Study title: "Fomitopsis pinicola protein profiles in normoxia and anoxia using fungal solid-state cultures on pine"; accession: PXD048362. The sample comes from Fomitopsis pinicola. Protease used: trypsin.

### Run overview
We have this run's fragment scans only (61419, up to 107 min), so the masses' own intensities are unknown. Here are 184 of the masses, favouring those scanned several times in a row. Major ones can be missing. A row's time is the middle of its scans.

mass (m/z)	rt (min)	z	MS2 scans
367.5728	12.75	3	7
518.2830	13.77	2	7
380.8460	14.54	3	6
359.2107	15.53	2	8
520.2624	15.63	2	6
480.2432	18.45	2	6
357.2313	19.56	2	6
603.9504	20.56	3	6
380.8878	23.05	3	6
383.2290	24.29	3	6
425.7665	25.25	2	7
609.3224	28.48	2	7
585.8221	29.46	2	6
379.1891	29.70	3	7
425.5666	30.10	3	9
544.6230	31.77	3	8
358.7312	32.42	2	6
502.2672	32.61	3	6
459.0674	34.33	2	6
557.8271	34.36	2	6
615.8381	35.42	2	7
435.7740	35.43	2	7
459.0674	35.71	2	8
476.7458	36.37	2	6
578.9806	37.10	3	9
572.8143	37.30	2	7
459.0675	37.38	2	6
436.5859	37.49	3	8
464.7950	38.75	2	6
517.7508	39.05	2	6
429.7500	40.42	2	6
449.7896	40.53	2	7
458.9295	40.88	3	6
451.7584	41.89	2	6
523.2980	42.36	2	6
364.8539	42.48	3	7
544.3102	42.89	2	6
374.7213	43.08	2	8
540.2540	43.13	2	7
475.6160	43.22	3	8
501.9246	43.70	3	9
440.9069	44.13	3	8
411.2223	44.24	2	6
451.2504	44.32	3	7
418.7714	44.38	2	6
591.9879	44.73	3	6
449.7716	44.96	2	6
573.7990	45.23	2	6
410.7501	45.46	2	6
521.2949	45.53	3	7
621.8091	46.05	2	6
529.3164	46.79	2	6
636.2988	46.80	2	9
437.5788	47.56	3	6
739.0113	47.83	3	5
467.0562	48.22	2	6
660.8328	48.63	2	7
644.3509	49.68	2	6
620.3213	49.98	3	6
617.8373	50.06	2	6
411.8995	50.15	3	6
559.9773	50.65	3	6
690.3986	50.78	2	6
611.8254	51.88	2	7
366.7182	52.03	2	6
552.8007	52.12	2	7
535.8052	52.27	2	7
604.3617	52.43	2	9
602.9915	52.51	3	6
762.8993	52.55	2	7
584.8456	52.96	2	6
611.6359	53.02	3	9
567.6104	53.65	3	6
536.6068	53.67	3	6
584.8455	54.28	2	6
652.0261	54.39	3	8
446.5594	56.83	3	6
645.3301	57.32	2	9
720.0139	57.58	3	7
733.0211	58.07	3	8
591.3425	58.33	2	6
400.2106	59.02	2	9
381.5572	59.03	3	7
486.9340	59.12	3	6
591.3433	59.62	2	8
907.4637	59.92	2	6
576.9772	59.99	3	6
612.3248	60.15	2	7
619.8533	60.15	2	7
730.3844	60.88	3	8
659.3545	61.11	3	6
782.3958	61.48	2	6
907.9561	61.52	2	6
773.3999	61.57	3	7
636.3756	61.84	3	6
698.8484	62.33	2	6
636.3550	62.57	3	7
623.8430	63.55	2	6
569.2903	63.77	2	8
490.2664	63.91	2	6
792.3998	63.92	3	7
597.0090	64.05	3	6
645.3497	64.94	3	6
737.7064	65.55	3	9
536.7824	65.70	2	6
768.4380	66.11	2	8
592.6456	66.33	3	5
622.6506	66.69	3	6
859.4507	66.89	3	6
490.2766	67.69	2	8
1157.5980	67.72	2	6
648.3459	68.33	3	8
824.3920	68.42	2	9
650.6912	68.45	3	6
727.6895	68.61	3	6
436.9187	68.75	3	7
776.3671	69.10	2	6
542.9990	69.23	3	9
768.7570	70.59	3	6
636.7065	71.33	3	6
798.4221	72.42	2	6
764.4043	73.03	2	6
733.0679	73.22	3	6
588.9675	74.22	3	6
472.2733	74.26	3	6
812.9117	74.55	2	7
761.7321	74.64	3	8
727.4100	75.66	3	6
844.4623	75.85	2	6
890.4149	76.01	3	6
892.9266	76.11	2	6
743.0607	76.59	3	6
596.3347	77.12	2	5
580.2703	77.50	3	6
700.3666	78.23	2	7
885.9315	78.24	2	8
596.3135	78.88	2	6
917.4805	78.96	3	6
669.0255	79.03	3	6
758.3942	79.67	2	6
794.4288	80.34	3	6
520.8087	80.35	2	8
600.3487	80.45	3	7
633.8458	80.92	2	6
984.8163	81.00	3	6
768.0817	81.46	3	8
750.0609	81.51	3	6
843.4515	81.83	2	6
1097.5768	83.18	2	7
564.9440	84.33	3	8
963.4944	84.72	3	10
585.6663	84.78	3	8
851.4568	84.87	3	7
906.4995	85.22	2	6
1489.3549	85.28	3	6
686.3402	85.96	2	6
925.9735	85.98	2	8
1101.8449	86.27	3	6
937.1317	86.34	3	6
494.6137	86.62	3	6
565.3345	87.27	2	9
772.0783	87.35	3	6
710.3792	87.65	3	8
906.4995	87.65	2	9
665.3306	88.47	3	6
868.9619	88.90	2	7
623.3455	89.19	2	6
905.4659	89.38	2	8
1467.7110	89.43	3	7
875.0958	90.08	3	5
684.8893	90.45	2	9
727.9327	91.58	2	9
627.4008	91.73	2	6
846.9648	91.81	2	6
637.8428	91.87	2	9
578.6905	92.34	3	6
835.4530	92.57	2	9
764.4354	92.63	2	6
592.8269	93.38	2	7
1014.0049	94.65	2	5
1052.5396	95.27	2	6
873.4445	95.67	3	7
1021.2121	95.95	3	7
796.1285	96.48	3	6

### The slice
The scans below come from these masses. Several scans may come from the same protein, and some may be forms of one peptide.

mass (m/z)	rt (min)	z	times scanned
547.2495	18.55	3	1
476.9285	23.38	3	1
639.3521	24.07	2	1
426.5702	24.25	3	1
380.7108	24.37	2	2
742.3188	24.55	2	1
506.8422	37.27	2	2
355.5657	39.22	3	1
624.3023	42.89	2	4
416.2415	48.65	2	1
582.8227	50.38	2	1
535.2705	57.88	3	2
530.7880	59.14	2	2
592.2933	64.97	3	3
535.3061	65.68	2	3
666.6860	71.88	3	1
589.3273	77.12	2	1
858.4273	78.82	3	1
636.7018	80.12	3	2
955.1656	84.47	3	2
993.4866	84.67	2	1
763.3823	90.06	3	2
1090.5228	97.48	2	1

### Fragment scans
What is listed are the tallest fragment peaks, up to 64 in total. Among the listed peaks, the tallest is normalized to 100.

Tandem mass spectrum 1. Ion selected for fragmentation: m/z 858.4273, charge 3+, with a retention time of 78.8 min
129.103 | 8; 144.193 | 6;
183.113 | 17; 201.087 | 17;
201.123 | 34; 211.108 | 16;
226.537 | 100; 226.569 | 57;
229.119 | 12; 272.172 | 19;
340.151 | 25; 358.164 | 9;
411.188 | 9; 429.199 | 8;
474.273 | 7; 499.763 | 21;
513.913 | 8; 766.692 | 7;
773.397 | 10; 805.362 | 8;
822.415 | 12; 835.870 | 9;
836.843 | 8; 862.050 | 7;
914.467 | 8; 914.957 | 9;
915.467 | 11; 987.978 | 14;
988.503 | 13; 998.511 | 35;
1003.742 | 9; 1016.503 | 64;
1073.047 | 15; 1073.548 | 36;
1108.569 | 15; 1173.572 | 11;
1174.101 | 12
First choice: EVEALGFNAVVMTVDGPVNGNRER
Certainty: 0.90
Other contenders: n/a
Assigned peaks:
129.103 | 8 (none); 144.193 | 6 (none);
183.113 | 17 (none); 201.087 | 17 (int EA);
201.123 | 34 (a2); 211.108 | 16 (b2-H2O);
226.537 | 100 (none); 226.569 | 57 (none);
229.119 | 12 (b2); 272.172 | 19 (none);
340.151 | 25 (b3-H2O); 358.164 | 9 (b3);
411.188 | 9 (b4-H2O); 429.199 | 8 (b4);
474.273 | 7 (none); 499.763 | 21 (y9++);
513.913 | 8 (none); 766.692 | 7 (none);
773.397 | 10 (none); 805.362 | 8 (none);
822.415 | 12 (none); 835.870 | 9 (none);
836.843 | 8 (none); 862.050 | 7 (none);
914.467 | 8 (y17++); 914.957 | 9 (none);
915.467 | 11 (none); 987.978 | 14 (y18++);
988.503 | 13 (none); 998.511 | 35 (y9);
1003.742 | 9 (none); 1016.503 | 64 (y19++);
1073.047 | 15 (y20++); 1073.548 | 36 (y20++ 13C);
1108.569 | 15 (y21++); 1173.572 | 11 (none);
1174.101 | 12 (none)

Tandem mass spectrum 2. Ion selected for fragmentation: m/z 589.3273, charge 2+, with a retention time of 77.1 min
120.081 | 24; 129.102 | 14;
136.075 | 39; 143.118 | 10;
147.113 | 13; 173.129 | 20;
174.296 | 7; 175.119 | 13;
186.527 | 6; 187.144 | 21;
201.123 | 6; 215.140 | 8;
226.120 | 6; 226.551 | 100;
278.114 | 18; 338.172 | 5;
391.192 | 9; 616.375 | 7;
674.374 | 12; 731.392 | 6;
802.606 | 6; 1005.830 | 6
First choice: YNLLAIVDEK
Certainty: 0.90
Other contenders: n/a
Assigned peaks:
120.081 | 24 (none); 129.102 | 14 (y1-H2O);
136.075 | 39 (imm. Y); 143.118 | 10 (none);
147.113 | 13 (y1); 173.129 | 20 (none);
174.296 | 7 (none); 175.119 | 13 (none);
186.527 | 6 (none); 187.144 | 21 (none);
201.123 | 6 (none); 215.140 | 8 (none);
226.120 | 6 (none); 226.551 | 100 (none);
278.114 | 18 (b2); 338.172 | 5 (none);
391.192 | 9 (b3); 616.375 | 7 (none);
674.374 | 12 (y6); 731.392 | 6 (none);
802.606 | 6 (none); 1005.830 | 6 (none)

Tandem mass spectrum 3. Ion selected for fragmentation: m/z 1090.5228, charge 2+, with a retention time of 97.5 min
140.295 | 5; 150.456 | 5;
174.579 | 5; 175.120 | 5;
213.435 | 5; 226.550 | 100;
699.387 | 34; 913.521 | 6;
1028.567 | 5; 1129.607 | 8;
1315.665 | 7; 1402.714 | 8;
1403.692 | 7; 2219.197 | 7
First choice: TTAELDM(+15.99)SWTDTLPWLQR
Certainty: 0.90
Other contenders: n/a
Assigned peaks:
140.295 | 5 (none); 150.456 | 5 (none);
174.579 | 5 (none); 175.120 | 5 (y1);
213.435 | 5 (none); 226.550 | 100 (none);
699.387 | 34 (y5); 913.521 | 6 (y7);
1028.567 | 5 (y8); 1129.607 | 8 (y9);
1315.665 | 7 (y10); 1402.714 | 8 (y11);
1403.692 | 7 (none); 2219.197 | 7 (none)

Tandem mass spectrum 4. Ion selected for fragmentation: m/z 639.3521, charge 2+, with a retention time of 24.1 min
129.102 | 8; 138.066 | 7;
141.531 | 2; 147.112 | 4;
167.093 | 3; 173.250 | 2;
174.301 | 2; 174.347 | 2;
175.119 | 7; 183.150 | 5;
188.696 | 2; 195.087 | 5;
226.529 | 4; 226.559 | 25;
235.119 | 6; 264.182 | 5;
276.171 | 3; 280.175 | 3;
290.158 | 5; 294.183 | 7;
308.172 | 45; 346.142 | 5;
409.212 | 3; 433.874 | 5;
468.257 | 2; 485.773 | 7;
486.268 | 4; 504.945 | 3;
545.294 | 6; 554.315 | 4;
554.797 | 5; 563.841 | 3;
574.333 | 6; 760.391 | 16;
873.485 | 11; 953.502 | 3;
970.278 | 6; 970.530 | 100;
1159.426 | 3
First choice: LGHPLGEANITR
Certainty: 0.99
Other contenders: n/a
Assigned peaks:
129.102 | 8 (none); 138.066 | 7 (none);
141.531 | 2 (none); 147.112 | 4 (none);
167.093 | 3 (int GH-CO); 173.250 | 2 (none);
174.301 | 2 (none); 174.347 | 2 (none);
175.119 | 7 (y1); 183.150 | 5 (none);
188.696 | 2 (none); 195.087 | 5 (int GH);
226.529 | 4 (none); 226.559 | 25 (none);
235.119 | 6 (int HP); 264.182 | 5 (none);
276.171 | 3 (y2); 280.175 | 3 (a3);
290.158 | 5 (b3-H2O); 294.183 | 7 (none);
308.172 | 45 (b3); 346.142 | 5 (none);
409.212 | 3 (none); 433.874 | 5 (none);
468.257 | 2 (none); 485.773 | 7 (y9++);
486.268 | 4 (y4-NH3); 504.945 | 3 (none);
545.294 | 6 (y10-H2O++); 554.315 | 4 (none);
554.797 | 5 (none); 563.841 | 3 (none);
574.333 | 6 (y5); 760.391 | 16 (y7);
873.485 | 11 (y8); 953.502 | 3 (y9-NH3);
970.278 | 6 (none); 970.530 | 100 (y9);
1159.426 | 3 (none)

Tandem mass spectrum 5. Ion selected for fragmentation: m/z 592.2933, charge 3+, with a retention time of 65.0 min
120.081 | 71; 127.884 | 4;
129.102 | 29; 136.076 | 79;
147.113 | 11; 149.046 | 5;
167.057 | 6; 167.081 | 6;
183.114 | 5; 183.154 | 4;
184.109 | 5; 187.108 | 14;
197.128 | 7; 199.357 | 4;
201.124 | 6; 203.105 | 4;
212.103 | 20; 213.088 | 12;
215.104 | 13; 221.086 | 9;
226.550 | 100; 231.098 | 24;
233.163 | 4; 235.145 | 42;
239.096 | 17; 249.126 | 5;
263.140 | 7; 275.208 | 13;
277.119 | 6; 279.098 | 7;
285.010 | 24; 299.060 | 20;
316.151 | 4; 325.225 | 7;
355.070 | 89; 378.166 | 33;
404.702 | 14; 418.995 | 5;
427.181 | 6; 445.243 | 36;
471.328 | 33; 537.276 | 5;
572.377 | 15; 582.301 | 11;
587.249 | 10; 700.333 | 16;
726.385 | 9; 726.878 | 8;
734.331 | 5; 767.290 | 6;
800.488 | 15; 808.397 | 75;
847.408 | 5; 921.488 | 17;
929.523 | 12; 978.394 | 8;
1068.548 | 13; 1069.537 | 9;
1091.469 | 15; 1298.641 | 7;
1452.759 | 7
First choice: VYDVTEFLPEHPGGSK
Certainty: 0.99
Other contenders: n/a
Assigned peaks:
120.081 | 71 (imm. F); 127.884 | 4 (none);
129.102 | 29 (y1-H2O); 136.076 | 79 (imm. Y);
147.113 | 11 (y1); 149.046 | 5 (none);
167.057 | 6 (none); 167.081 | 6 (none);
183.114 | 5 (none); 183.154 | 4 (none);
184.109 | 5 (none); 187.108 | 14 (none);
197.128 | 7 (none); 199.357 | 4 (none);
201.124 | 6 (none); 203.105 | 4 (none);
212.103 | 20 (int PGG); 213.088 | 12 (none);
215.104 | 13 (none); 221.086 | 9 (none);
226.550 | 100 (none); 231.098 | 24 (none);
233.163 | 4 (none); 235.145 | 42 (a2);
239.096 | 17 (none); 249.126 | 5 (none);
263.140 | 7 (b2); 275.208 | 13 (none);
277.119 | 6 (none); 279.098 | 7 (none);
285.010 | 24 (none); 299.060 | 20 (none);
316.151 | 4 (int DVT); 325.225 | 7 (none);
355.070 | 89 (none); 378.166 | 33 (b3);
404.702 | 14 (y8++); 418.995 | 5 (none);
427.181 | 6 (none); 445.243 | 36 (y5);
471.328 | 33 (none); 537.276 | 5 (none);
572.377 | 15 (none); 582.301 | 11 (y6);
587.249 | 10 (none); 700.333 | 16 (none);
726.385 | 9 (none); 726.878 | 8 (none);
734.331 | 5 (none); 767.290 | 6 (none);
800.488 | 15 (none); 808.397 | 75 (y8);
847.408 | 5 (none); 921.488 | 17 (y9);
929.523 | 12 (none); 978.394 | 8 (none);
1068.548 | 13 (y10); 1069.537 | 9 (none);
1091.469 | 15 (none); 1298.641 | 7 (y12);
1452.759 | 7 (none)

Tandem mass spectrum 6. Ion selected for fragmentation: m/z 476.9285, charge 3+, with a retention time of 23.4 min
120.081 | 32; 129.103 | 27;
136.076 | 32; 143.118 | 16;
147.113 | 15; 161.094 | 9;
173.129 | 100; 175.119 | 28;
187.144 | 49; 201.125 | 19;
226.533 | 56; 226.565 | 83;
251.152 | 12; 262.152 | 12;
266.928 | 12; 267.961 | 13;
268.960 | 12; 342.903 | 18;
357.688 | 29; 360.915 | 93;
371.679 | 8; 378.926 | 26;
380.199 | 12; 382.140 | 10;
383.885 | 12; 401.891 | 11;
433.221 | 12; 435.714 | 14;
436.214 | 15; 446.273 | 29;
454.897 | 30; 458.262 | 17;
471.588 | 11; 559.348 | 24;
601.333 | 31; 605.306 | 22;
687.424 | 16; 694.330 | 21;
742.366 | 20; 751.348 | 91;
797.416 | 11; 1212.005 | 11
First choice: IRDYGHQILASR
Certainty: 0.99
Other contenders: n/a
Assigned peaks:
120.081 | 32 (none); 129.103 | 27 (none);
136.076 | 32 (imm. Y); 143.118 | 16 (none);
147.113 | 15 (none); 161.094 | 9 (none);
173.129 | 100 (none); 175.119 | 28 (y1);
187.144 | 49 (none); 201.125 | 19 (none);
226.533 | 56 (none); 226.565 | 83 (none);
251.152 | 12 (none); 262.152 | 12 (y2);
266.928 | 12 (none); 267.961 | 13 (none);
268.960 | 12 (none); 342.903 | 18 (none);
357.688 | 29 (none); 360.915 | 93 (none);
371.679 | 8 (none); 378.926 | 26 (none);
380.199 | 12 (none); 382.140 | 10 (none);
383.885 | 12 (none); 401.891 | 11 (none);
433.221 | 12 (none); 435.714 | 14 (b7++);
436.214 | 15 (b7++ 13C); 446.273 | 29 (y4);
454.897 | 30 (none); 458.262 | 17 (none);
471.588 | 11 (none); 559.348 | 24 (y5);
601.333 | 31 (none); 605.306 | 22 (b5);
687.424 | 16 (y6); 694.330 | 21 (none);
742.366 | 20 (b6); 751.348 | 91 (none);
797.416 | 11 (none); 1212.005 | 11 (none)

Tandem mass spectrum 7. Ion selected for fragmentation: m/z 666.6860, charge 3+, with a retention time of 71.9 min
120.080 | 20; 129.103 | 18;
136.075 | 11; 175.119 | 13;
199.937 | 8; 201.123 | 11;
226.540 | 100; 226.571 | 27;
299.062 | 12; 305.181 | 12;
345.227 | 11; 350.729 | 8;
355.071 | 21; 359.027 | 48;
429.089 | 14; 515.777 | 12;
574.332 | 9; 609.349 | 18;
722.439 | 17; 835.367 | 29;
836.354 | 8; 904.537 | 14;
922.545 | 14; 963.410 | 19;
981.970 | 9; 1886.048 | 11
First choice: RPINQILSLQDMEDVAR
Certainty: 0.90
Other contenders: n/a
Assigned peaks:
120.080 | 20 (none); 129.103 | 18 (none);
136.075 | 11 (none); 175.119 | 13 (y1);
199.937 | 8 (none); 201.123 | 11 (none);
226.540 | 100 (none); 226.571 | 27 (none);
299.062 | 12 (none); 305.181 | 12 (b5++);
345.227 | 11 (y3); 350.729 | 8 (none);
355.071 | 21 (none); 359.027 | 48 (none);
429.089 | 14 (none); 515.777 | 12 (none);
574.332 | 9 (none); 609.349 | 18 (b5);
722.439 | 17 (b6); 835.367 | 29 (y7);
836.354 | 8 (none); 904.537 | 14 (b8-H2O);
922.545 | 14 (b8); 963.410 | 19 (y8);
981.970 | 9 (none); 1886.048 | 11 (none)

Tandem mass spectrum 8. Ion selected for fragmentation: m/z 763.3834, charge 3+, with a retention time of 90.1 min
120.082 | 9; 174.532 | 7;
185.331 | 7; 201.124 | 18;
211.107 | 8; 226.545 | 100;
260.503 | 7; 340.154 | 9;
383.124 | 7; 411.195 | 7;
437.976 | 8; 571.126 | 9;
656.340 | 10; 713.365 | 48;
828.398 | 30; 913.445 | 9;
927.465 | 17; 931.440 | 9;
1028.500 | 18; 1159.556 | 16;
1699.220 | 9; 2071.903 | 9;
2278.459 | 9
First choice: EVEALGFNAVVMTVDGPVNGNR
Certainty: 0.90
Other contenders: n/a
Assigned peaks:
120.082 | 9 (imm. F); 174.532 | 7 (none);
185.331 | 7 (none); 201.124 | 18 (a2);
211.107 | 8 (b2-H2O); 226.545 | 100 (none);
260.503 | 7 (none); 340.154 | 9 (b3-H2O);
383.124 | 7 (none); 411.195 | 7 (b4-H2O);
437.976 | 8 (none); 571.126 | 9 (none);
656.340 | 10 (y6); 713.365 | 48 (y7);
828.398 | 30 (y8); 913.445 | 9 (b9-H2O);
927.465 | 17 (y9); 931.440 | 9 (b9);
1028.500 | 18 (y10); 1159.556 | 16 (y11);
1699.220 | 9 (none); 2071.903 | 9 (none);
2278.459 | 9 (none)

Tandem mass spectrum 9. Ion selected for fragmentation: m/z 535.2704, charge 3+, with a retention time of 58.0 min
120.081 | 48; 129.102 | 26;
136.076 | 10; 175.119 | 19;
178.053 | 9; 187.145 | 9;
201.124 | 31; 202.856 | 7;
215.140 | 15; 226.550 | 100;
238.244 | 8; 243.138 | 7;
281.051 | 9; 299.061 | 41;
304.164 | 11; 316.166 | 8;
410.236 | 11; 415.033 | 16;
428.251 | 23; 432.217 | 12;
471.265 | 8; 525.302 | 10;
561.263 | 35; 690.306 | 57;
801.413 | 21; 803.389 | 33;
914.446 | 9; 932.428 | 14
First choice: DLKAPFELEEQER
Certainty: 0.99
Other contenders: n/a
Assigned peaks:
120.081 | 48 (imm. F); 129.102 | 26 (none);
136.076 | 10 (none); 175.119 | 19 (y1);
178.053 | 9 (none); 187.145 | 9 (none);
201.124 | 31 (a2); 202.856 | 7 (none);
215.140 | 15 (none); 226.550 | 100 (none);
238.244 | 8 (none); 243.138 | 7 (none);
281.051 | 9 (none); 299.061 | 41 (none);
304.164 | 11 (y2); 316.166 | 8 (int APF);
410.236 | 11 (b4-H2O); 415.033 | 16 (none);
428.251 | 23 (b4); 432.217 | 12 (y3);
471.265 | 8 (none); 525.302 | 10 (b5);
561.263 | 35 (y4); 690.306 | 57 (y5);
801.413 | 21 (b7); 803.389 | 33 (y6);
914.446 | 9 (none); 932.428 | 14 (y7)

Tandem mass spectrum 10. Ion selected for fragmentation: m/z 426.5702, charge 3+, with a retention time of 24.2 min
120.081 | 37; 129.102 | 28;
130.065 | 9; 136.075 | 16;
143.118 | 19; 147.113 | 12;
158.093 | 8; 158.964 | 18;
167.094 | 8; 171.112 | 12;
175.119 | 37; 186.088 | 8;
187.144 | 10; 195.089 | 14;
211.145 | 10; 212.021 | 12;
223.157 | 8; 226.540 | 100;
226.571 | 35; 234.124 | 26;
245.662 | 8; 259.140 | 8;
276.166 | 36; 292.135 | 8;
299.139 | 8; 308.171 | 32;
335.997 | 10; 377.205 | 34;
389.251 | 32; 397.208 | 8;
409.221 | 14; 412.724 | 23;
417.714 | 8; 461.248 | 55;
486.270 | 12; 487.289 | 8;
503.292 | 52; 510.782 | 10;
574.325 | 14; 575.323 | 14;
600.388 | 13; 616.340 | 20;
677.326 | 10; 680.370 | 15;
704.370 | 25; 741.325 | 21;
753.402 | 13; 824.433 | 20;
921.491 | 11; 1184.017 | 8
The same neutral mass as scan 4, at another charge and at about the same time. The peaks in common include scan 4's b3, y1, y2 and y5.
First choice: LGHPLGEANITR
Certainty: 0.99
Other contenders: n/a
Assigned peaks:
120.081 | 37 (none); 129.102 | 28 (none);
130.065 | 9 (none); 136.075 | 16 (none);
143.118 | 19 (a2); 147.113 | 12 (none);
158.093 | 8 (y1-NH3); 158.964 | 18 (none);
167.094 | 8 (none); 171.112 | 12 (b2);
175.119 | 37 (y1); 186.088 | 8 (none);
187.144 | 10 (none); 195.089 | 14 (none);
211.145 | 10 (none); 212.021 | 12 (none);
223.157 | 8 (none); 226.540 | 100 (none);
226.571 | 35 (none); 234.124 | 26 (none);
245.662 | 8 (none); 259.140 | 8 (y2-NH3);
276.166 | 36 (y2); 292.135 | 8 (none);
299.139 | 8 (none); 308.171 | 32 (b3);
335.997 | 10 (none); 377.205 | 34 (none);
389.251 | 32 (y3); 397.208 | 8 (int PLGE);
409.221 | 14 (none); 412.724 | 23 (none);
417.714 | 8 (none); 461.248 | 55 (none);
486.270 | 12 (y4-NH3); 487.289 | 8 (none);
503.292 | 52 (y4); 510.782 | 10 (none);
574.325 | 14 (y5); 575.323 | 14 (b6);
600.388 | 13 (none); 616.340 | 20 (none);
677.326 | 10 (none); 680.370 | 15 (none);
704.370 | 25 (b7); 741.325 | 21 (none);
753.402 | 13 (none); 824.433 | 20 (none);
921.491 | 11 (none); 1184.017 | 8 (none)

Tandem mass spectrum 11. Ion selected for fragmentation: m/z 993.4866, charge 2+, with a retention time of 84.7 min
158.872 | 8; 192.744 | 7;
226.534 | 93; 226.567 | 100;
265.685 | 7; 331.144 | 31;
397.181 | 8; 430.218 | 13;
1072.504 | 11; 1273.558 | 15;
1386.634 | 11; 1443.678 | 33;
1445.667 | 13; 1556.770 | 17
First choice: AMQVIGLSDYEQSEIFR
Certainty: 0.90
Other contenders: n/a
Assigned peaks:
158.872 | 8 (none); 192.744 | 7 (none);
226.534 | 93 (none); 226.567 | 100 (none);
265.685 | 7 (none); 331.144 | 31 (b3);
397.181 | 8 (none); 430.218 | 13 (b4);
1072.504 | 11 (none); 1273.558 | 15 (y10);
1386.634 | 11 (y11); 1443.678 | 33 (y12);
1445.667 | 13 (none); 1556.770 | 17 (y13)

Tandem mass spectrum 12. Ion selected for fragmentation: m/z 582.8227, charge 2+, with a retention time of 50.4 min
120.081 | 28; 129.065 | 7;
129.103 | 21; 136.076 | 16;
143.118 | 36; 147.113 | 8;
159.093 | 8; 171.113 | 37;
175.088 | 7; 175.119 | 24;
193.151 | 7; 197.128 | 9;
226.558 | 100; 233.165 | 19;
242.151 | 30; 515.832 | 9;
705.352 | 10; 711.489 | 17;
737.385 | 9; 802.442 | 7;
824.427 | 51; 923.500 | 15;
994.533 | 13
First choice: GLAVSSSQFIR
Certainty: 0.99
Other contenders: n/a
Assigned peaks:
120.081 | 28 (imm. F); 129.065 | 7 (none);
129.103 | 21 (none); 136.076 | 16 (none);
143.118 | 36 (a2); 147.113 | 8 (none);
159.093 | 8 (none); 171.113 | 37 (b2);
175.088 | 7 (none); 175.119 | 24 (y1);
193.151 | 7 (none); 197.128 | 9 (none);
226.558 | 100 (none); 233.165 | 19 (none);
242.151 | 30 (b3); 515.832 | 9 (none);
705.352 | 10 (none); 711.489 | 17 (none);
737.385 | 9 (none); 802.442 | 7 (none);
824.427 | 51 (y7); 923.500 | 15 (y8);
994.533 | 13 (y9)

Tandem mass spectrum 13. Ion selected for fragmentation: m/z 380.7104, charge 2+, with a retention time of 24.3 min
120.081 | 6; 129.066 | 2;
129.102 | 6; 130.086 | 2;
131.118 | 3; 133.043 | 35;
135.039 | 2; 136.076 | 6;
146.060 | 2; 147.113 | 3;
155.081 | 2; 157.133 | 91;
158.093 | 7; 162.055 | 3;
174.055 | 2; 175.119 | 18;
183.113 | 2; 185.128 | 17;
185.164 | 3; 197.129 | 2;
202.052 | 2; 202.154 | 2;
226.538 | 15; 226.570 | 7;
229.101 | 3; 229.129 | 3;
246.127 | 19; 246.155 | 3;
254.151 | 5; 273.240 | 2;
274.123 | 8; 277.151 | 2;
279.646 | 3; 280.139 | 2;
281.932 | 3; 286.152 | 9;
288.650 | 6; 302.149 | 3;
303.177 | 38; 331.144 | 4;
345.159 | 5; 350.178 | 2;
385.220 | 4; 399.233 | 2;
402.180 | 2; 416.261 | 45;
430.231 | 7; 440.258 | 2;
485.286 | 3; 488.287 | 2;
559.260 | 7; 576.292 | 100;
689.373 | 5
First choice: ALC(+57.02)LGAR
Certainty: 0.99
Other contenders: n/a
Assigned peaks:
120.081 | 6 (none); 129.066 | 2 (int GA);
129.102 | 6 (none); 130.086 | 2 (none);
131.118 | 3 (none); 133.043 | 35 (imm. C(cam));
135.039 | 2 (none); 136.076 | 6 (none);
146.060 | 2 (none); 147.113 | 3 (none);
155.081 | 2 (none); 157.133 | 91 (a2);
158.093 | 7 (y1-NH3); 162.055 | 3 (none);
174.055 | 2 (none); 175.119 | 18 (y1);
183.113 | 2 (none); 185.128 | 17 (b2);
185.164 | 3 (none); 197.129 | 2 (none);
202.052 | 2 (none); 202.154 | 2 (none);
226.538 | 15 (none); 226.570 | 7 (none);
229.101 | 3 (none); 229.129 | 3 (y2-NH3);
246.127 | 19 (int LC(+57.02)-CO); 246.155 | 3 (y2);
254.151 | 5 (none); 273.240 | 2 (none);
274.123 | 8 (int LC(+57.02)); 277.151 | 2 (none);
279.646 | 3 (none); 280.139 | 2 (y5-NH3++);
281.932 | 3 (none); 286.152 | 9 (y3-NH3);
288.650 | 6 (y5++); 302.149 | 3 (none);
303.177 | 38 (y3); 331.144 | 4 (int C(+57.02)LG);
345.159 | 5 (b3); 350.178 | 2 (none);
385.220 | 4 (none); 399.233 | 2 (y4-NH3);
402.180 | 2 (int C(+57.02)LGA); 416.261 | 45 (y4);
430.231 | 7 (none); 440.258 | 2 (none);
485.286 | 3 (none); 488.287 | 2 (none);
559.260 | 7 (y5-NH3); 576.292 | 100 (y5);
689.373 | 5 (y6)

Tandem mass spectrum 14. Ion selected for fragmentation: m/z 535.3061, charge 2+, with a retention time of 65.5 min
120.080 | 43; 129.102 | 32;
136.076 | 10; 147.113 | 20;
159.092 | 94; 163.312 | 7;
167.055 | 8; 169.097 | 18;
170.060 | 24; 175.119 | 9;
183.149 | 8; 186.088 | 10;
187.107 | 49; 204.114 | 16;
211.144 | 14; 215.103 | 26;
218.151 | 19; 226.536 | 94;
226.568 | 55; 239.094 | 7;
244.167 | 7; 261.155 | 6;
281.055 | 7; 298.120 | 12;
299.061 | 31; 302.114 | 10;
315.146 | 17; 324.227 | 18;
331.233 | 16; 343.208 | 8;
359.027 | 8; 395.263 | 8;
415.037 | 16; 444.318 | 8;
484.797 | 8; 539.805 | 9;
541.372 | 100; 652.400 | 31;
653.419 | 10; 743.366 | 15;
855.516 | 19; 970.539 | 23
First choice: VDWQPLLAK
Certainty: 0.99
Other contenders: n/a
Assigned peaks:
120.080 | 43 (none); 129.102 | 32 (y1-H2O);
136.076 | 10 (none); 147.113 | 20 (y1);
159.092 | 94 (imm. W); 163.312 | 7 (none);
167.055 | 8 (none); 169.097 | 18 (none);
170.060 | 24 (none); 175.119 | 9 (none);
183.149 | 8 (int PL-CO); 186.088 | 10 (none);
187.107 | 49 (a2); 204.114 | 16 (none);
211.144 | 14 (int PL); 215.103 | 26 (b2);
218.151 | 19 (y2); 226.536 | 94 (none);
226.568 | 55 (none); 239.094 | 7 (none);
244.167 | 7 (none); 261.155 | 6 (none);
281.055 | 7 (none); 298.120 | 12 (none);
299.061 | 31 (none); 302.114 | 10 (int DW);
315.146 | 17 (int WQ); 324.227 | 18 (int PLL);
331.233 | 16 (y3); 343.208 | 8 (none);
359.027 | 8 (none); 395.263 | 8 (int PLLA);
415.037 | 16 (none); 444.318 | 8 (y4);
484.797 | 8 (none); 539.805 | 9 (none);
541.372 | 100 (y5); 652.400 | 31 (y6-NH3);
653.419 | 10 (none); 743.366 | 15 (none);
855.516 | 19 (y7); 970.539 | 23 (y8)

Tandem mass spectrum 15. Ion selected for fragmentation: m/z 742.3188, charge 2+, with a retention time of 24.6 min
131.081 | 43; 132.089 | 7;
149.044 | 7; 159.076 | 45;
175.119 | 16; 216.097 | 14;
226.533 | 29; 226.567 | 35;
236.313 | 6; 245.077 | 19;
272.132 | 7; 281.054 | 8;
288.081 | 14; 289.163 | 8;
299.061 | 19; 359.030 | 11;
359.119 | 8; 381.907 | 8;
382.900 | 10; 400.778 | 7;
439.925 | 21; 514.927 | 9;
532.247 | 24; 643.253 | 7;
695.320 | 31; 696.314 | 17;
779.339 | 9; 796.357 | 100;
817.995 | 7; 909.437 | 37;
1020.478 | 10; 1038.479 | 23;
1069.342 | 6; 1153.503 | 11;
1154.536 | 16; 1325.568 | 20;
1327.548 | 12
First choice: SAGDDEITYNENR
Certainty: 0.99
Other contenders: n/a
Assigned peaks:
131.081 | 43 (a2); 132.089 | 7 (none);
149.044 | 7 (none); 159.076 | 45 (b2);
175.119 | 16 (y1); 216.097 | 14 (b3);
226.533 | 29 (none); 226.567 | 35 (none);
236.313 | 6 (none); 245.077 | 19 (int DE);
272.132 | 7 (y2-NH3); 281.054 | 8 (none);
288.081 | 14 (int GDD); 289.163 | 8 (y2);
299.061 | 19 (none); 359.030 | 11 (none);
359.119 | 8 (int AGDD); 381.907 | 8 (none);
382.900 | 10 (none); 400.778 | 7 (none);
439.925 | 21 (none); 514.927 | 9 (none);
532.247 | 24 (y4); 643.253 | 7 (none);
695.320 | 31 (y5); 696.314 | 17 (none);
779.339 | 9 (y6-NH3); 796.357 | 100 (y6);
817.995 | 7 (none); 909.437 | 37 (y7);
1020.478 | 10 (y8-H2O); 1038.479 | 23 (y8);
1069.342 | 6 (none); 1153.503 | 11 (y9);
1154.536 | 16 (none); 1325.568 | 20 (y11);
1327.548 | 12 (none)

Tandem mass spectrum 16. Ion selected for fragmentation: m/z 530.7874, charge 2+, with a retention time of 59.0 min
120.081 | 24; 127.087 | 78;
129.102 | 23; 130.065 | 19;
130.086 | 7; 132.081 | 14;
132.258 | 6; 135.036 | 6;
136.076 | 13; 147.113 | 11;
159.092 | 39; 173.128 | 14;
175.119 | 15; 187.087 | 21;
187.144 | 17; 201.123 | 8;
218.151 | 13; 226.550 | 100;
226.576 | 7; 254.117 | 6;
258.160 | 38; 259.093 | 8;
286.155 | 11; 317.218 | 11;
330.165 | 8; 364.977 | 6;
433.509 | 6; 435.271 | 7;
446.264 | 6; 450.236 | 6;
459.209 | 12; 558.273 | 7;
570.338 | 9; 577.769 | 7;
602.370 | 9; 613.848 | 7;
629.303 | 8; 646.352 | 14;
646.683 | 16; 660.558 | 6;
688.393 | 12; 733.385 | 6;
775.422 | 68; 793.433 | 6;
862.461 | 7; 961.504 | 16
First choice: VWSLEEVAK
Certainty: 0.99
Other contenders: n/a
Assigned peaks:
120.081 | 24 (none); 127.087 | 78 (none);
129.102 | 23 (y1-H2O); 130.065 | 19 (none);
130.086 | 7 (y1-NH3); 132.081 | 14 (none);
132.258 | 6 (none); 135.036 | 6 (none);
136.076 | 13 (none); 147.113 | 11 (y1);
159.092 | 39 (imm. W); 173.128 | 14 (none);
175.119 | 15 (none); 187.087 | 21 (none);
187.144 | 17 (none); 201.123 | 8 (y2-NH3);
218.151 | 13 (y2); 226.550 | 100 (none);
226.576 | 7 (none); 254.117 | 6 (none);
258.160 | 38 (a2); 259.093 | 8 (none);
286.155 | 11 (b2); 317.218 | 11 (y3);
330.165 | 8 (int SLE); 364.977 | 6 (none);
433.509 | 6 (none); 435.271 | 7 (none);
446.264 | 6 (y4); 450.236 | 6 (none);
459.209 | 12 (int SLEE); 558.273 | 7 (y5-NH3);
570.338 | 9 (none); 577.769 | 7 (none);
602.370 | 9 (none); 613.848 | 7 (none);
629.303 | 8 (none); 646.352 | 14 (none);
646.683 | 16 (none); 660.558 | 6 (none);
688.393 | 12 (y6); 733.385 | 6 (none);
775.422 | 68 (y7); 793.433 | 6 (none);
862.461 | 7 (none); 961.504 | 16 (y8)

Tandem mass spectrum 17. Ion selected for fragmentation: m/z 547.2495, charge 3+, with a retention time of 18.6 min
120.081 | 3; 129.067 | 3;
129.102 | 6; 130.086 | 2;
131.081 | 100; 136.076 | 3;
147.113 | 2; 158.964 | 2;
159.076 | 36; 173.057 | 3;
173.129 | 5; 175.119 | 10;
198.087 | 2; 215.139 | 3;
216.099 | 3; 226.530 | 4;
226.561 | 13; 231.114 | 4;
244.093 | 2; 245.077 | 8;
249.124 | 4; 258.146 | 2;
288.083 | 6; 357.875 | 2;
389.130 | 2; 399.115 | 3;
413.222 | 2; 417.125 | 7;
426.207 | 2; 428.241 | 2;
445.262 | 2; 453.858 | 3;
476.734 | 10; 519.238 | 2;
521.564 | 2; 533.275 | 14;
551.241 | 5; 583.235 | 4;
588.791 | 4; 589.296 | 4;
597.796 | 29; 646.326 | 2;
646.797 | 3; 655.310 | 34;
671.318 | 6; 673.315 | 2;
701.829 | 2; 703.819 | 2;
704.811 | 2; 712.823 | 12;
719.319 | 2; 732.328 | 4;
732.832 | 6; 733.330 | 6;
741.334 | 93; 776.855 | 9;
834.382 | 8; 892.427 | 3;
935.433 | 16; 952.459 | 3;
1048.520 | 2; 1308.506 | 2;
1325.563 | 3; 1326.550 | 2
Against scan 15, this peptide measures about 156.10 Da heavier. Shared peaks include scan 15's b2, b3 and y1. Shifted by that mass: that scan's y2 to 445.262 (y3 here), y6 to 952.459 (y7 here).
First choice: SAGDDEITYNENRR
Certainty: 0.99
Other contenders: n/a
Assigned peaks:
120.081 | 3 (none); 129.067 | 3 (int AG);
129.102 | 6 (none); 130.086 | 2 (none);
131.081 | 100 (a2); 136.076 | 3 (imm. Y);
147.113 | 2 (none); 158.964 | 2 (none);
159.076 | 36 (b2); 173.057 | 3 (int GD);
173.129 | 5 (none); 175.119 | 10 (y1);
198.087 | 2 (b3-H2O); 215.139 | 3 (int IT);
216.099 | 3 (b3); 226.530 | 4 (none);
226.561 | 13 (none); 231.114 | 4 (none);
244.093 | 2 (int NE); 245.077 | 8 (int DE);
249.124 | 4 (none); 258.146 | 2 (none);
288.083 | 6 (int GDD); 357.875 | 2 (none);
389.130 | 2 (none); 399.115 | 3 (none);
413.222 | 2 (none); 417.125 | 7 (int GDDE);
426.207 | 2 (y6++); 428.241 | 2 (y3-NH3);
445.262 | 2 (y3); 453.858 | 3 (none);
476.734 | 10 (y7++); 519.238 | 2 (none);
521.564 | 2 (none); 533.275 | 14 (y8++);
551.241 | 5 (none); 583.235 | 4 (none);
588.791 | 4 (y9-H2O++); 589.296 | 4 (y9-H2O++ 13C);
597.796 | 29 (y9++); 646.326 | 2 (none);
646.797 | 3 (y10-NH3++); 655.310 | 34 (y10++);
671.318 | 6 (y5-NH3); 673.315 | 2 (none);
701.829 | 2 (none); 703.819 | 2 (y11-H2O++);
704.811 | 2 (none); 712.823 | 12 (y11++);
719.319 | 2 (none); 732.328 | 4 (y12-H2O++);
732.832 | 6 (y12-H2O++ 13C); 733.330 | 6 (y12-H2O++ 13C2);
741.334 | 93 (y12++); 776.855 | 9 (y13++);
834.382 | 8 (y6-NH3); 892.427 | 3 (none);
935.433 | 16 (y7-NH3); 952.459 | 3 (y7);
1048.520 | 2 (y8-NH3); 1308.506 | 2 (none);
1325.563 | 3 (none); 1326.550 | 2 (none)

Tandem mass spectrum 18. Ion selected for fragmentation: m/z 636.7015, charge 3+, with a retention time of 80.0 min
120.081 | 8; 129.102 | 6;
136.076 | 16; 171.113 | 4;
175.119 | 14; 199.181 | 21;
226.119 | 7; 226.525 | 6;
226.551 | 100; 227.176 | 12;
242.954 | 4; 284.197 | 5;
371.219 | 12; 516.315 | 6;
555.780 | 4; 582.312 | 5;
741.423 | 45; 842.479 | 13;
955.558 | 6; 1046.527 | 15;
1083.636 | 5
First choice: LLGVTNVQQLTPQLVER
Certainty: 0.99
Other contenders: n/a
Assigned peaks:
120.081 | 8 (none); 129.102 | 6 (none);
136.076 | 16 (none); 171.113 | 4 (int LG);
175.119 | 14 (y1); 199.181 | 21 (a2);
226.119 | 7 (int PQ); 226.525 | 6 (none);
226.551 | 100 (none); 227.176 | 12 (b2);
242.954 | 4 (none); 284.197 | 5 (b3);
371.219 | 12 (y6++); 516.315 | 6 (y4);
555.780 | 4 (none); 582.312 | 5 (none);
741.423 | 45 (y6); 842.479 | 13 (y7);
955.558 | 6 (y8); 1046.527 | 15 (none);
1083.636 | 5 (none)

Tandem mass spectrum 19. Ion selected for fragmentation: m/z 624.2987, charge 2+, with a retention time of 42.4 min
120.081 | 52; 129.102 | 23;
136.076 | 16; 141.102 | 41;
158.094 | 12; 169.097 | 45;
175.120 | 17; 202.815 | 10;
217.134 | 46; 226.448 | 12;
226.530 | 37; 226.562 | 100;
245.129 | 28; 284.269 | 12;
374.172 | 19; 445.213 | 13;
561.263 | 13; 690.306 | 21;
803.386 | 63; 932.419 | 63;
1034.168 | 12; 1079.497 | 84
Against scan 9, this peptide measures about 356.21 Da lighter. The peaks in common include that scan's y1, y4, y5, y6 and y7. Moved by the same mass: that scan's b5 to 169.097 (b2 here), b7 to 445.213 (b4 here).
First choice: APFELEEQER
Certainty: 0.99
Other contenders: n/a
Assigned peaks:
120.081 | 52 (imm. F); 129.102 | 23 (none);
136.076 | 16 (none); 141.102 | 41 (a2);
158.094 | 12 (y1-NH3); 169.097 | 45 (b2);
175.120 | 17 (y1); 202.815 | 10 (none);
217.134 | 46 (int PF-CO); 226.448 | 12 (none);
226.530 | 37 (none); 226.562 | 100 (none);
245.129 | 28 (int PF); 284.269 | 12 (none);
374.172 | 19 (int PFE); 445.213 | 13 (b4);
561.263 | 13 (y4); 690.306 | 21 (y5);
803.386 | 63 (y6); 932.419 | 63 (y7);
1034.168 | 12 (none); 1079.497 | 84 (y8)

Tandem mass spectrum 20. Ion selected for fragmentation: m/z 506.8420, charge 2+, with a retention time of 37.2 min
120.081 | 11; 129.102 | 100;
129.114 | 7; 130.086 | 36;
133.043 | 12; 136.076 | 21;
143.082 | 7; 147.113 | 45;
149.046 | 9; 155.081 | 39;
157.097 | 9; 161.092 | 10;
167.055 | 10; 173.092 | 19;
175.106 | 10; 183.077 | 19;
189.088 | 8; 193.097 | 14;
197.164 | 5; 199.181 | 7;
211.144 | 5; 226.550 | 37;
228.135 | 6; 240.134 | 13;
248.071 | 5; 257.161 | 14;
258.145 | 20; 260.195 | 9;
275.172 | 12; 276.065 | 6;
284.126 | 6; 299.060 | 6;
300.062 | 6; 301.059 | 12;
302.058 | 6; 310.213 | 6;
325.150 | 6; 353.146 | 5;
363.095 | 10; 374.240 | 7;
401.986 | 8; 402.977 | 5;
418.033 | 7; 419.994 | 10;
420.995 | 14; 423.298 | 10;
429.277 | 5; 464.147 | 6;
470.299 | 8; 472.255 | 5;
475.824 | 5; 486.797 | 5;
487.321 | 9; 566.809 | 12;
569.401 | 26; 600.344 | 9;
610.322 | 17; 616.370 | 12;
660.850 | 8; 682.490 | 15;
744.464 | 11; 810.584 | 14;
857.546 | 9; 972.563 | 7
First choice: TTKLPIVLK
Certainty: 0.99
Other contenders: n/a
Assigned peaks:
120.081 | 11 (none); 129.102 | 100 (y1-H2O);
129.114 | 7 (none); 130.086 | 36 (y1-NH3);
133.043 | 12 (none); 136.076 | 21 (none);
143.082 | 7 (none); 147.113 | 45 (y1);
149.046 | 9 (none); 155.081 | 39 (none);
157.097 | 9 (none); 161.092 | 10 (none);
167.055 | 10 (none); 173.092 | 19 (none);
175.106 | 10 (a2); 183.077 | 19 (none);
189.088 | 8 (none); 193.097 | 14 (none);
197.164 | 5 (none); 199.181 | 7 (none);
211.144 | 5 (none); 226.550 | 37 (none);
228.135 | 6 (none); 240.134 | 13 (none);
248.071 | 5 (none); 257.161 | 14 (none);
258.145 | 20 (none); 260.195 | 9 (y2);
275.172 | 12 (none); 276.065 | 6 (none);
284.126 | 6 (none); 299.060 | 6 (none);
300.062 | 6 (none); 301.059 | 12 (none);
302.058 | 6 (none); 310.213 | 6 (none);
325.150 | 6 (none); 353.146 | 5 (none);
363.095 | 10 (none); 374.240 | 7 (none);
401.986 | 8 (none); 402.977 | 5 (none);
418.033 | 7 (none); 419.994 | 10 (none);
420.995 | 14 (none); 423.298 | 10 (none);
429.277 | 5 (none); 464.147 | 6 (none);
470.299 | 8 (none); 472.255 | 5 (none);
475.824 | 5 (none); 486.797 | 5 (none);
487.321 | 9 (none); 566.809 | 12 (none);
569.401 | 26 (y5); 600.344 | 9 (none);
610.322 | 17 (none); 616.370 | 12 (none);
660.850 | 8 (none); 682.490 | 15 (y6);
744.464 | 11 (none); 810.584 | 14 (y7);
857.546 | 9 (none); 972.563 | 7 (none)
Likely also present: EATSC(+57.02)DLKELVQK, 3+, precursor 507.59. Ions: y2 275.172, y3 374.240, y4 487.321, y5 616.370, y6 744.464, y7 857.546

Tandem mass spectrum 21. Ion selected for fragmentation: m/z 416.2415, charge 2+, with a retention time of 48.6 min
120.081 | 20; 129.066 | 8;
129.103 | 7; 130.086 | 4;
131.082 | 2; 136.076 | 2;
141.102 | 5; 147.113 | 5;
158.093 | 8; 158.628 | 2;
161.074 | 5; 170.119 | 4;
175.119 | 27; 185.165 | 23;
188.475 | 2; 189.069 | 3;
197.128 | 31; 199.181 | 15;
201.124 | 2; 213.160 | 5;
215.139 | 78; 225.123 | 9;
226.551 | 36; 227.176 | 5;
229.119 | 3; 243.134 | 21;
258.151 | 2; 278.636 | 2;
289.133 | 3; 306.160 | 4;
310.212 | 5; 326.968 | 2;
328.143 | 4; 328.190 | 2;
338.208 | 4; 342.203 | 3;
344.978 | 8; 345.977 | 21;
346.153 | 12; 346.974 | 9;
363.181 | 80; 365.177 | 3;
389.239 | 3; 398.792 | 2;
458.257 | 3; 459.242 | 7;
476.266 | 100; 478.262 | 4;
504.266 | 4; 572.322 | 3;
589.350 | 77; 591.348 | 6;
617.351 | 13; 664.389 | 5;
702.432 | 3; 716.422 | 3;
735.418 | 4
First choice: EIILGMR
Certainty: 0.98
Other contenders: n/a
Assigned peaks:
120.081 | 20 (none); 129.066 | 8 (none);
129.103 | 7 (none); 130.086 | 4 (none);
131.082 | 2 (none); 136.076 | 2 (none);
141.102 | 5 (none); 147.113 | 5 (none);
158.093 | 8 (y1-NH3); 158.628 | 2 (none);
161.074 | 5 (int GM-CO); 170.119 | 4 (none);
175.119 | 27 (y1); 185.165 | 23 (none);
188.475 | 2 (none); 189.069 | 3 (int GM);
197.128 | 31 (none); 199.181 | 15 (int II-CO);
201.124 | 2 (none); 213.160 | 5 (none);
215.139 | 78 (a2); 225.123 | 9 (b2-H2O);
226.551 | 36 (none); 227.176 | 5 (int II);
229.119 | 3 (none); 243.134 | 21 (b2);
258.151 | 2 (none); 278.636 | 2 (none);
289.133 | 3 (y2-NH3); 306.160 | 4 (y2);
310.212 | 5 (none); 326.968 | 2 (none);
328.143 | 4 (none); 328.190 | 2 (none);
338.208 | 4 (b3-H2O); 342.203 | 3 (none);
344.978 | 8 (none); 345.977 | 21 (none);
346.153 | 12 (y3-NH3); 346.974 | 9 (none);
363.181 | 80 (y3); 365.177 | 3 (none);
389.239 | 3 (none); 398.792 | 2 (none);
458.257 | 3 (y4-H2O); 459.242 | 7 (y4-NH3);
476.266 | 100 (y4); 478.262 | 4 (none);
504.266 | 4 (none); 572.322 | 3 (y5-NH3);
589.350 | 77 (y5); 591.348 | 6 (none);
617.351 | 13 (none); 664.389 | 5 (none);
702.432 | 3 (y6); 716.422 | 3 (none);
735.418 | 4 (none)
Likely also present: LVIDLEK, 2+, precursor 415.26. Ions: y1 147.113, b2 213.160, y3 389.239, y4 504.266, y5 617.351, y6 716.422

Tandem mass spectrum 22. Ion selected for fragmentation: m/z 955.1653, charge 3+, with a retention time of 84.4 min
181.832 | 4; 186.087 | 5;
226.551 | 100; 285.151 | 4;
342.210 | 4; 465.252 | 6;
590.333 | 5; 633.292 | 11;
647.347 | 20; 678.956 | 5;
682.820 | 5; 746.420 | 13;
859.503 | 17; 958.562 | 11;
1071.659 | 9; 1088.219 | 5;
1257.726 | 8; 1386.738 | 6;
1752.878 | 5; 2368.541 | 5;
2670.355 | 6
First choice: LPERPEDADNQLVEGELVLVGTSGGLR
Certainty: 0.90
Other contenders: n/a
Assigned peaks:
181.832 | 4 (none); 186.087 | 5 (none);
226.551 | 100 (none); 285.151 | 4 (none);
342.210 | 4 (none); 465.252 | 6 (none);
590.333 | 5 (y6); 633.292 | 11 (b11++);
647.347 | 20 (y7); 678.956 | 5 (none);
682.820 | 5 (none); 746.420 | 13 (y8);
859.503 | 17 (y9); 958.562 | 11 (y10);
1071.659 | 9 (y11); 1088.219 | 5 (none);
1257.726 | 8 (y13); 1386.738 | 6 (y14);
1752.878 | 5 (none); 2368.541 | 5 (none);
2670.355 | 6 (none)

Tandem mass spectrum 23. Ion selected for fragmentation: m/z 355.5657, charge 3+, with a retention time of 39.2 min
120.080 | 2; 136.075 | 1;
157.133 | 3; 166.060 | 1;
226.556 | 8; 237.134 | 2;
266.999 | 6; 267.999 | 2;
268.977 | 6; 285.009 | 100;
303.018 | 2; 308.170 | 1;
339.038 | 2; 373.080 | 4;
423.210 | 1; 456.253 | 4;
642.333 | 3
First choice: not identified

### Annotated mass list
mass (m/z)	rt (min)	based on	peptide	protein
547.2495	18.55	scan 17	SAGDDEITYNENRR	L-lactate dehydrogenase (cytochrome) (S8FSM8)
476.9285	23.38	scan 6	IRDYGHQILASR	Myosin-1 (S8FE74)
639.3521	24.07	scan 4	LGHPLGEANITR	L-lactate dehydrogenase (cytochrome) (S8FSM8)
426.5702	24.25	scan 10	LGHPLGEANITR	L-lactate dehydrogenase (cytochrome) (S8FSM8)
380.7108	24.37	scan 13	ALC(+57.02)LGAR	L-lactate dehydrogenase (cytochrome) (S8FSM8)
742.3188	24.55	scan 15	SAGDDEITYNENR	L-lactate dehydrogenase (cytochrome) (S8FSM8)
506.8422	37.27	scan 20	TTKLPIVLK	L-lactate dehydrogenase (cytochrome) (S8FSM8)
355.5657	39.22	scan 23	unknown	-
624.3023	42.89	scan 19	APFELEEQER	L-lactate dehydrogenase (cytochrome) (S8FSM8)
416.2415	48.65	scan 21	EIILGMR	L-lactate dehydrogenase (cytochrome) (S8FSM8)
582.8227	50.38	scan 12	GLAVSSSQFIR	ubiquitinyl hydrolase 1 (S8EGF1)
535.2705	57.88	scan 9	DLKAPFELEEQER	L-lactate dehydrogenase (cytochrome) (S8FSM8)
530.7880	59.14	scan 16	VWSLEEVAK	L-lactate dehydrogenase (cytochrome) (S8FSM8)
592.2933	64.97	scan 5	VYDVTEFLPEHPGGSK	L-lactate dehydrogenase (cytochrome) (S8FSM8)
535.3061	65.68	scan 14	VDWQPLLAK	L-lactate dehydrogenase (cytochrome) (S8FSM8)
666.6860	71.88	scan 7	RPINQILSLQDMEDVAR	L-lactate dehydrogenase (cytochrome) (S8FSM8)
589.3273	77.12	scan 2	YNLLAIVDEK	ubiquitinyl hydrolase 1 (S8EGF1)
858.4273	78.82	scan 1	EVEALGFNAVVMTVDGPVNGNRER	L-lactate dehydrogenase (cytochrome) (S8FSM8)
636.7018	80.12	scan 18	LLGVTNVQQLTPQLVER	L-lactate dehydrogenase (cytochrome) (S8FSM8)
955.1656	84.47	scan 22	LPERPEDADNQLVEGELVLVGTSGGLR	L-lactate dehydrogenase (cytochrome) (S8FSM8)
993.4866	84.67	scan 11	AMQVIGLSDYEQSEIFR	Myosin-1 (S8FE74)
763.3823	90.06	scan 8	EVEALGFNAVVMTVDGPVNGNR	L-lactate dehydrogenase (cytochrome) (S8FSM8)
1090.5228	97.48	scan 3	TTAELDM(+15.99)SWTDTLPWLQR	L-lactate dehydrogenase (cytochrome) (S8FSM8)

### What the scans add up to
- Scans 1, 3, 4, 5, 7, 8, 9, 10, 13, 14, 15, 16, 17, 18, 19, 20, 21 and 22: 17 peptides of L-lactate dehydrogenase (cytochrome) (FOMPIDRAFT_1058029, S8FSM8, Fomitopsis schrenkii). These scans cover residues 4-12, 27-42, 110-126, 139-152, 195-206, 258-294, 312-365, 435-441 and 471-503 of its 504 residues.
- Scans 2 and 12: 2 peptides of ubiquitinyl hydrolase 1 (FOMPIDRAFT_150110, S8EGF1, Fomitopsis schrenkii). These scans cover residues 128-138 and 264-273 of its 450 residues.
- Scans 6 and 11: 2 peptides of Myosin-1 (FOMPIDRAFT_1025302, S8FE74, Fomitopsis schrenkii). These scans cover residues 281-297 and 761-772 of its 1287 residues.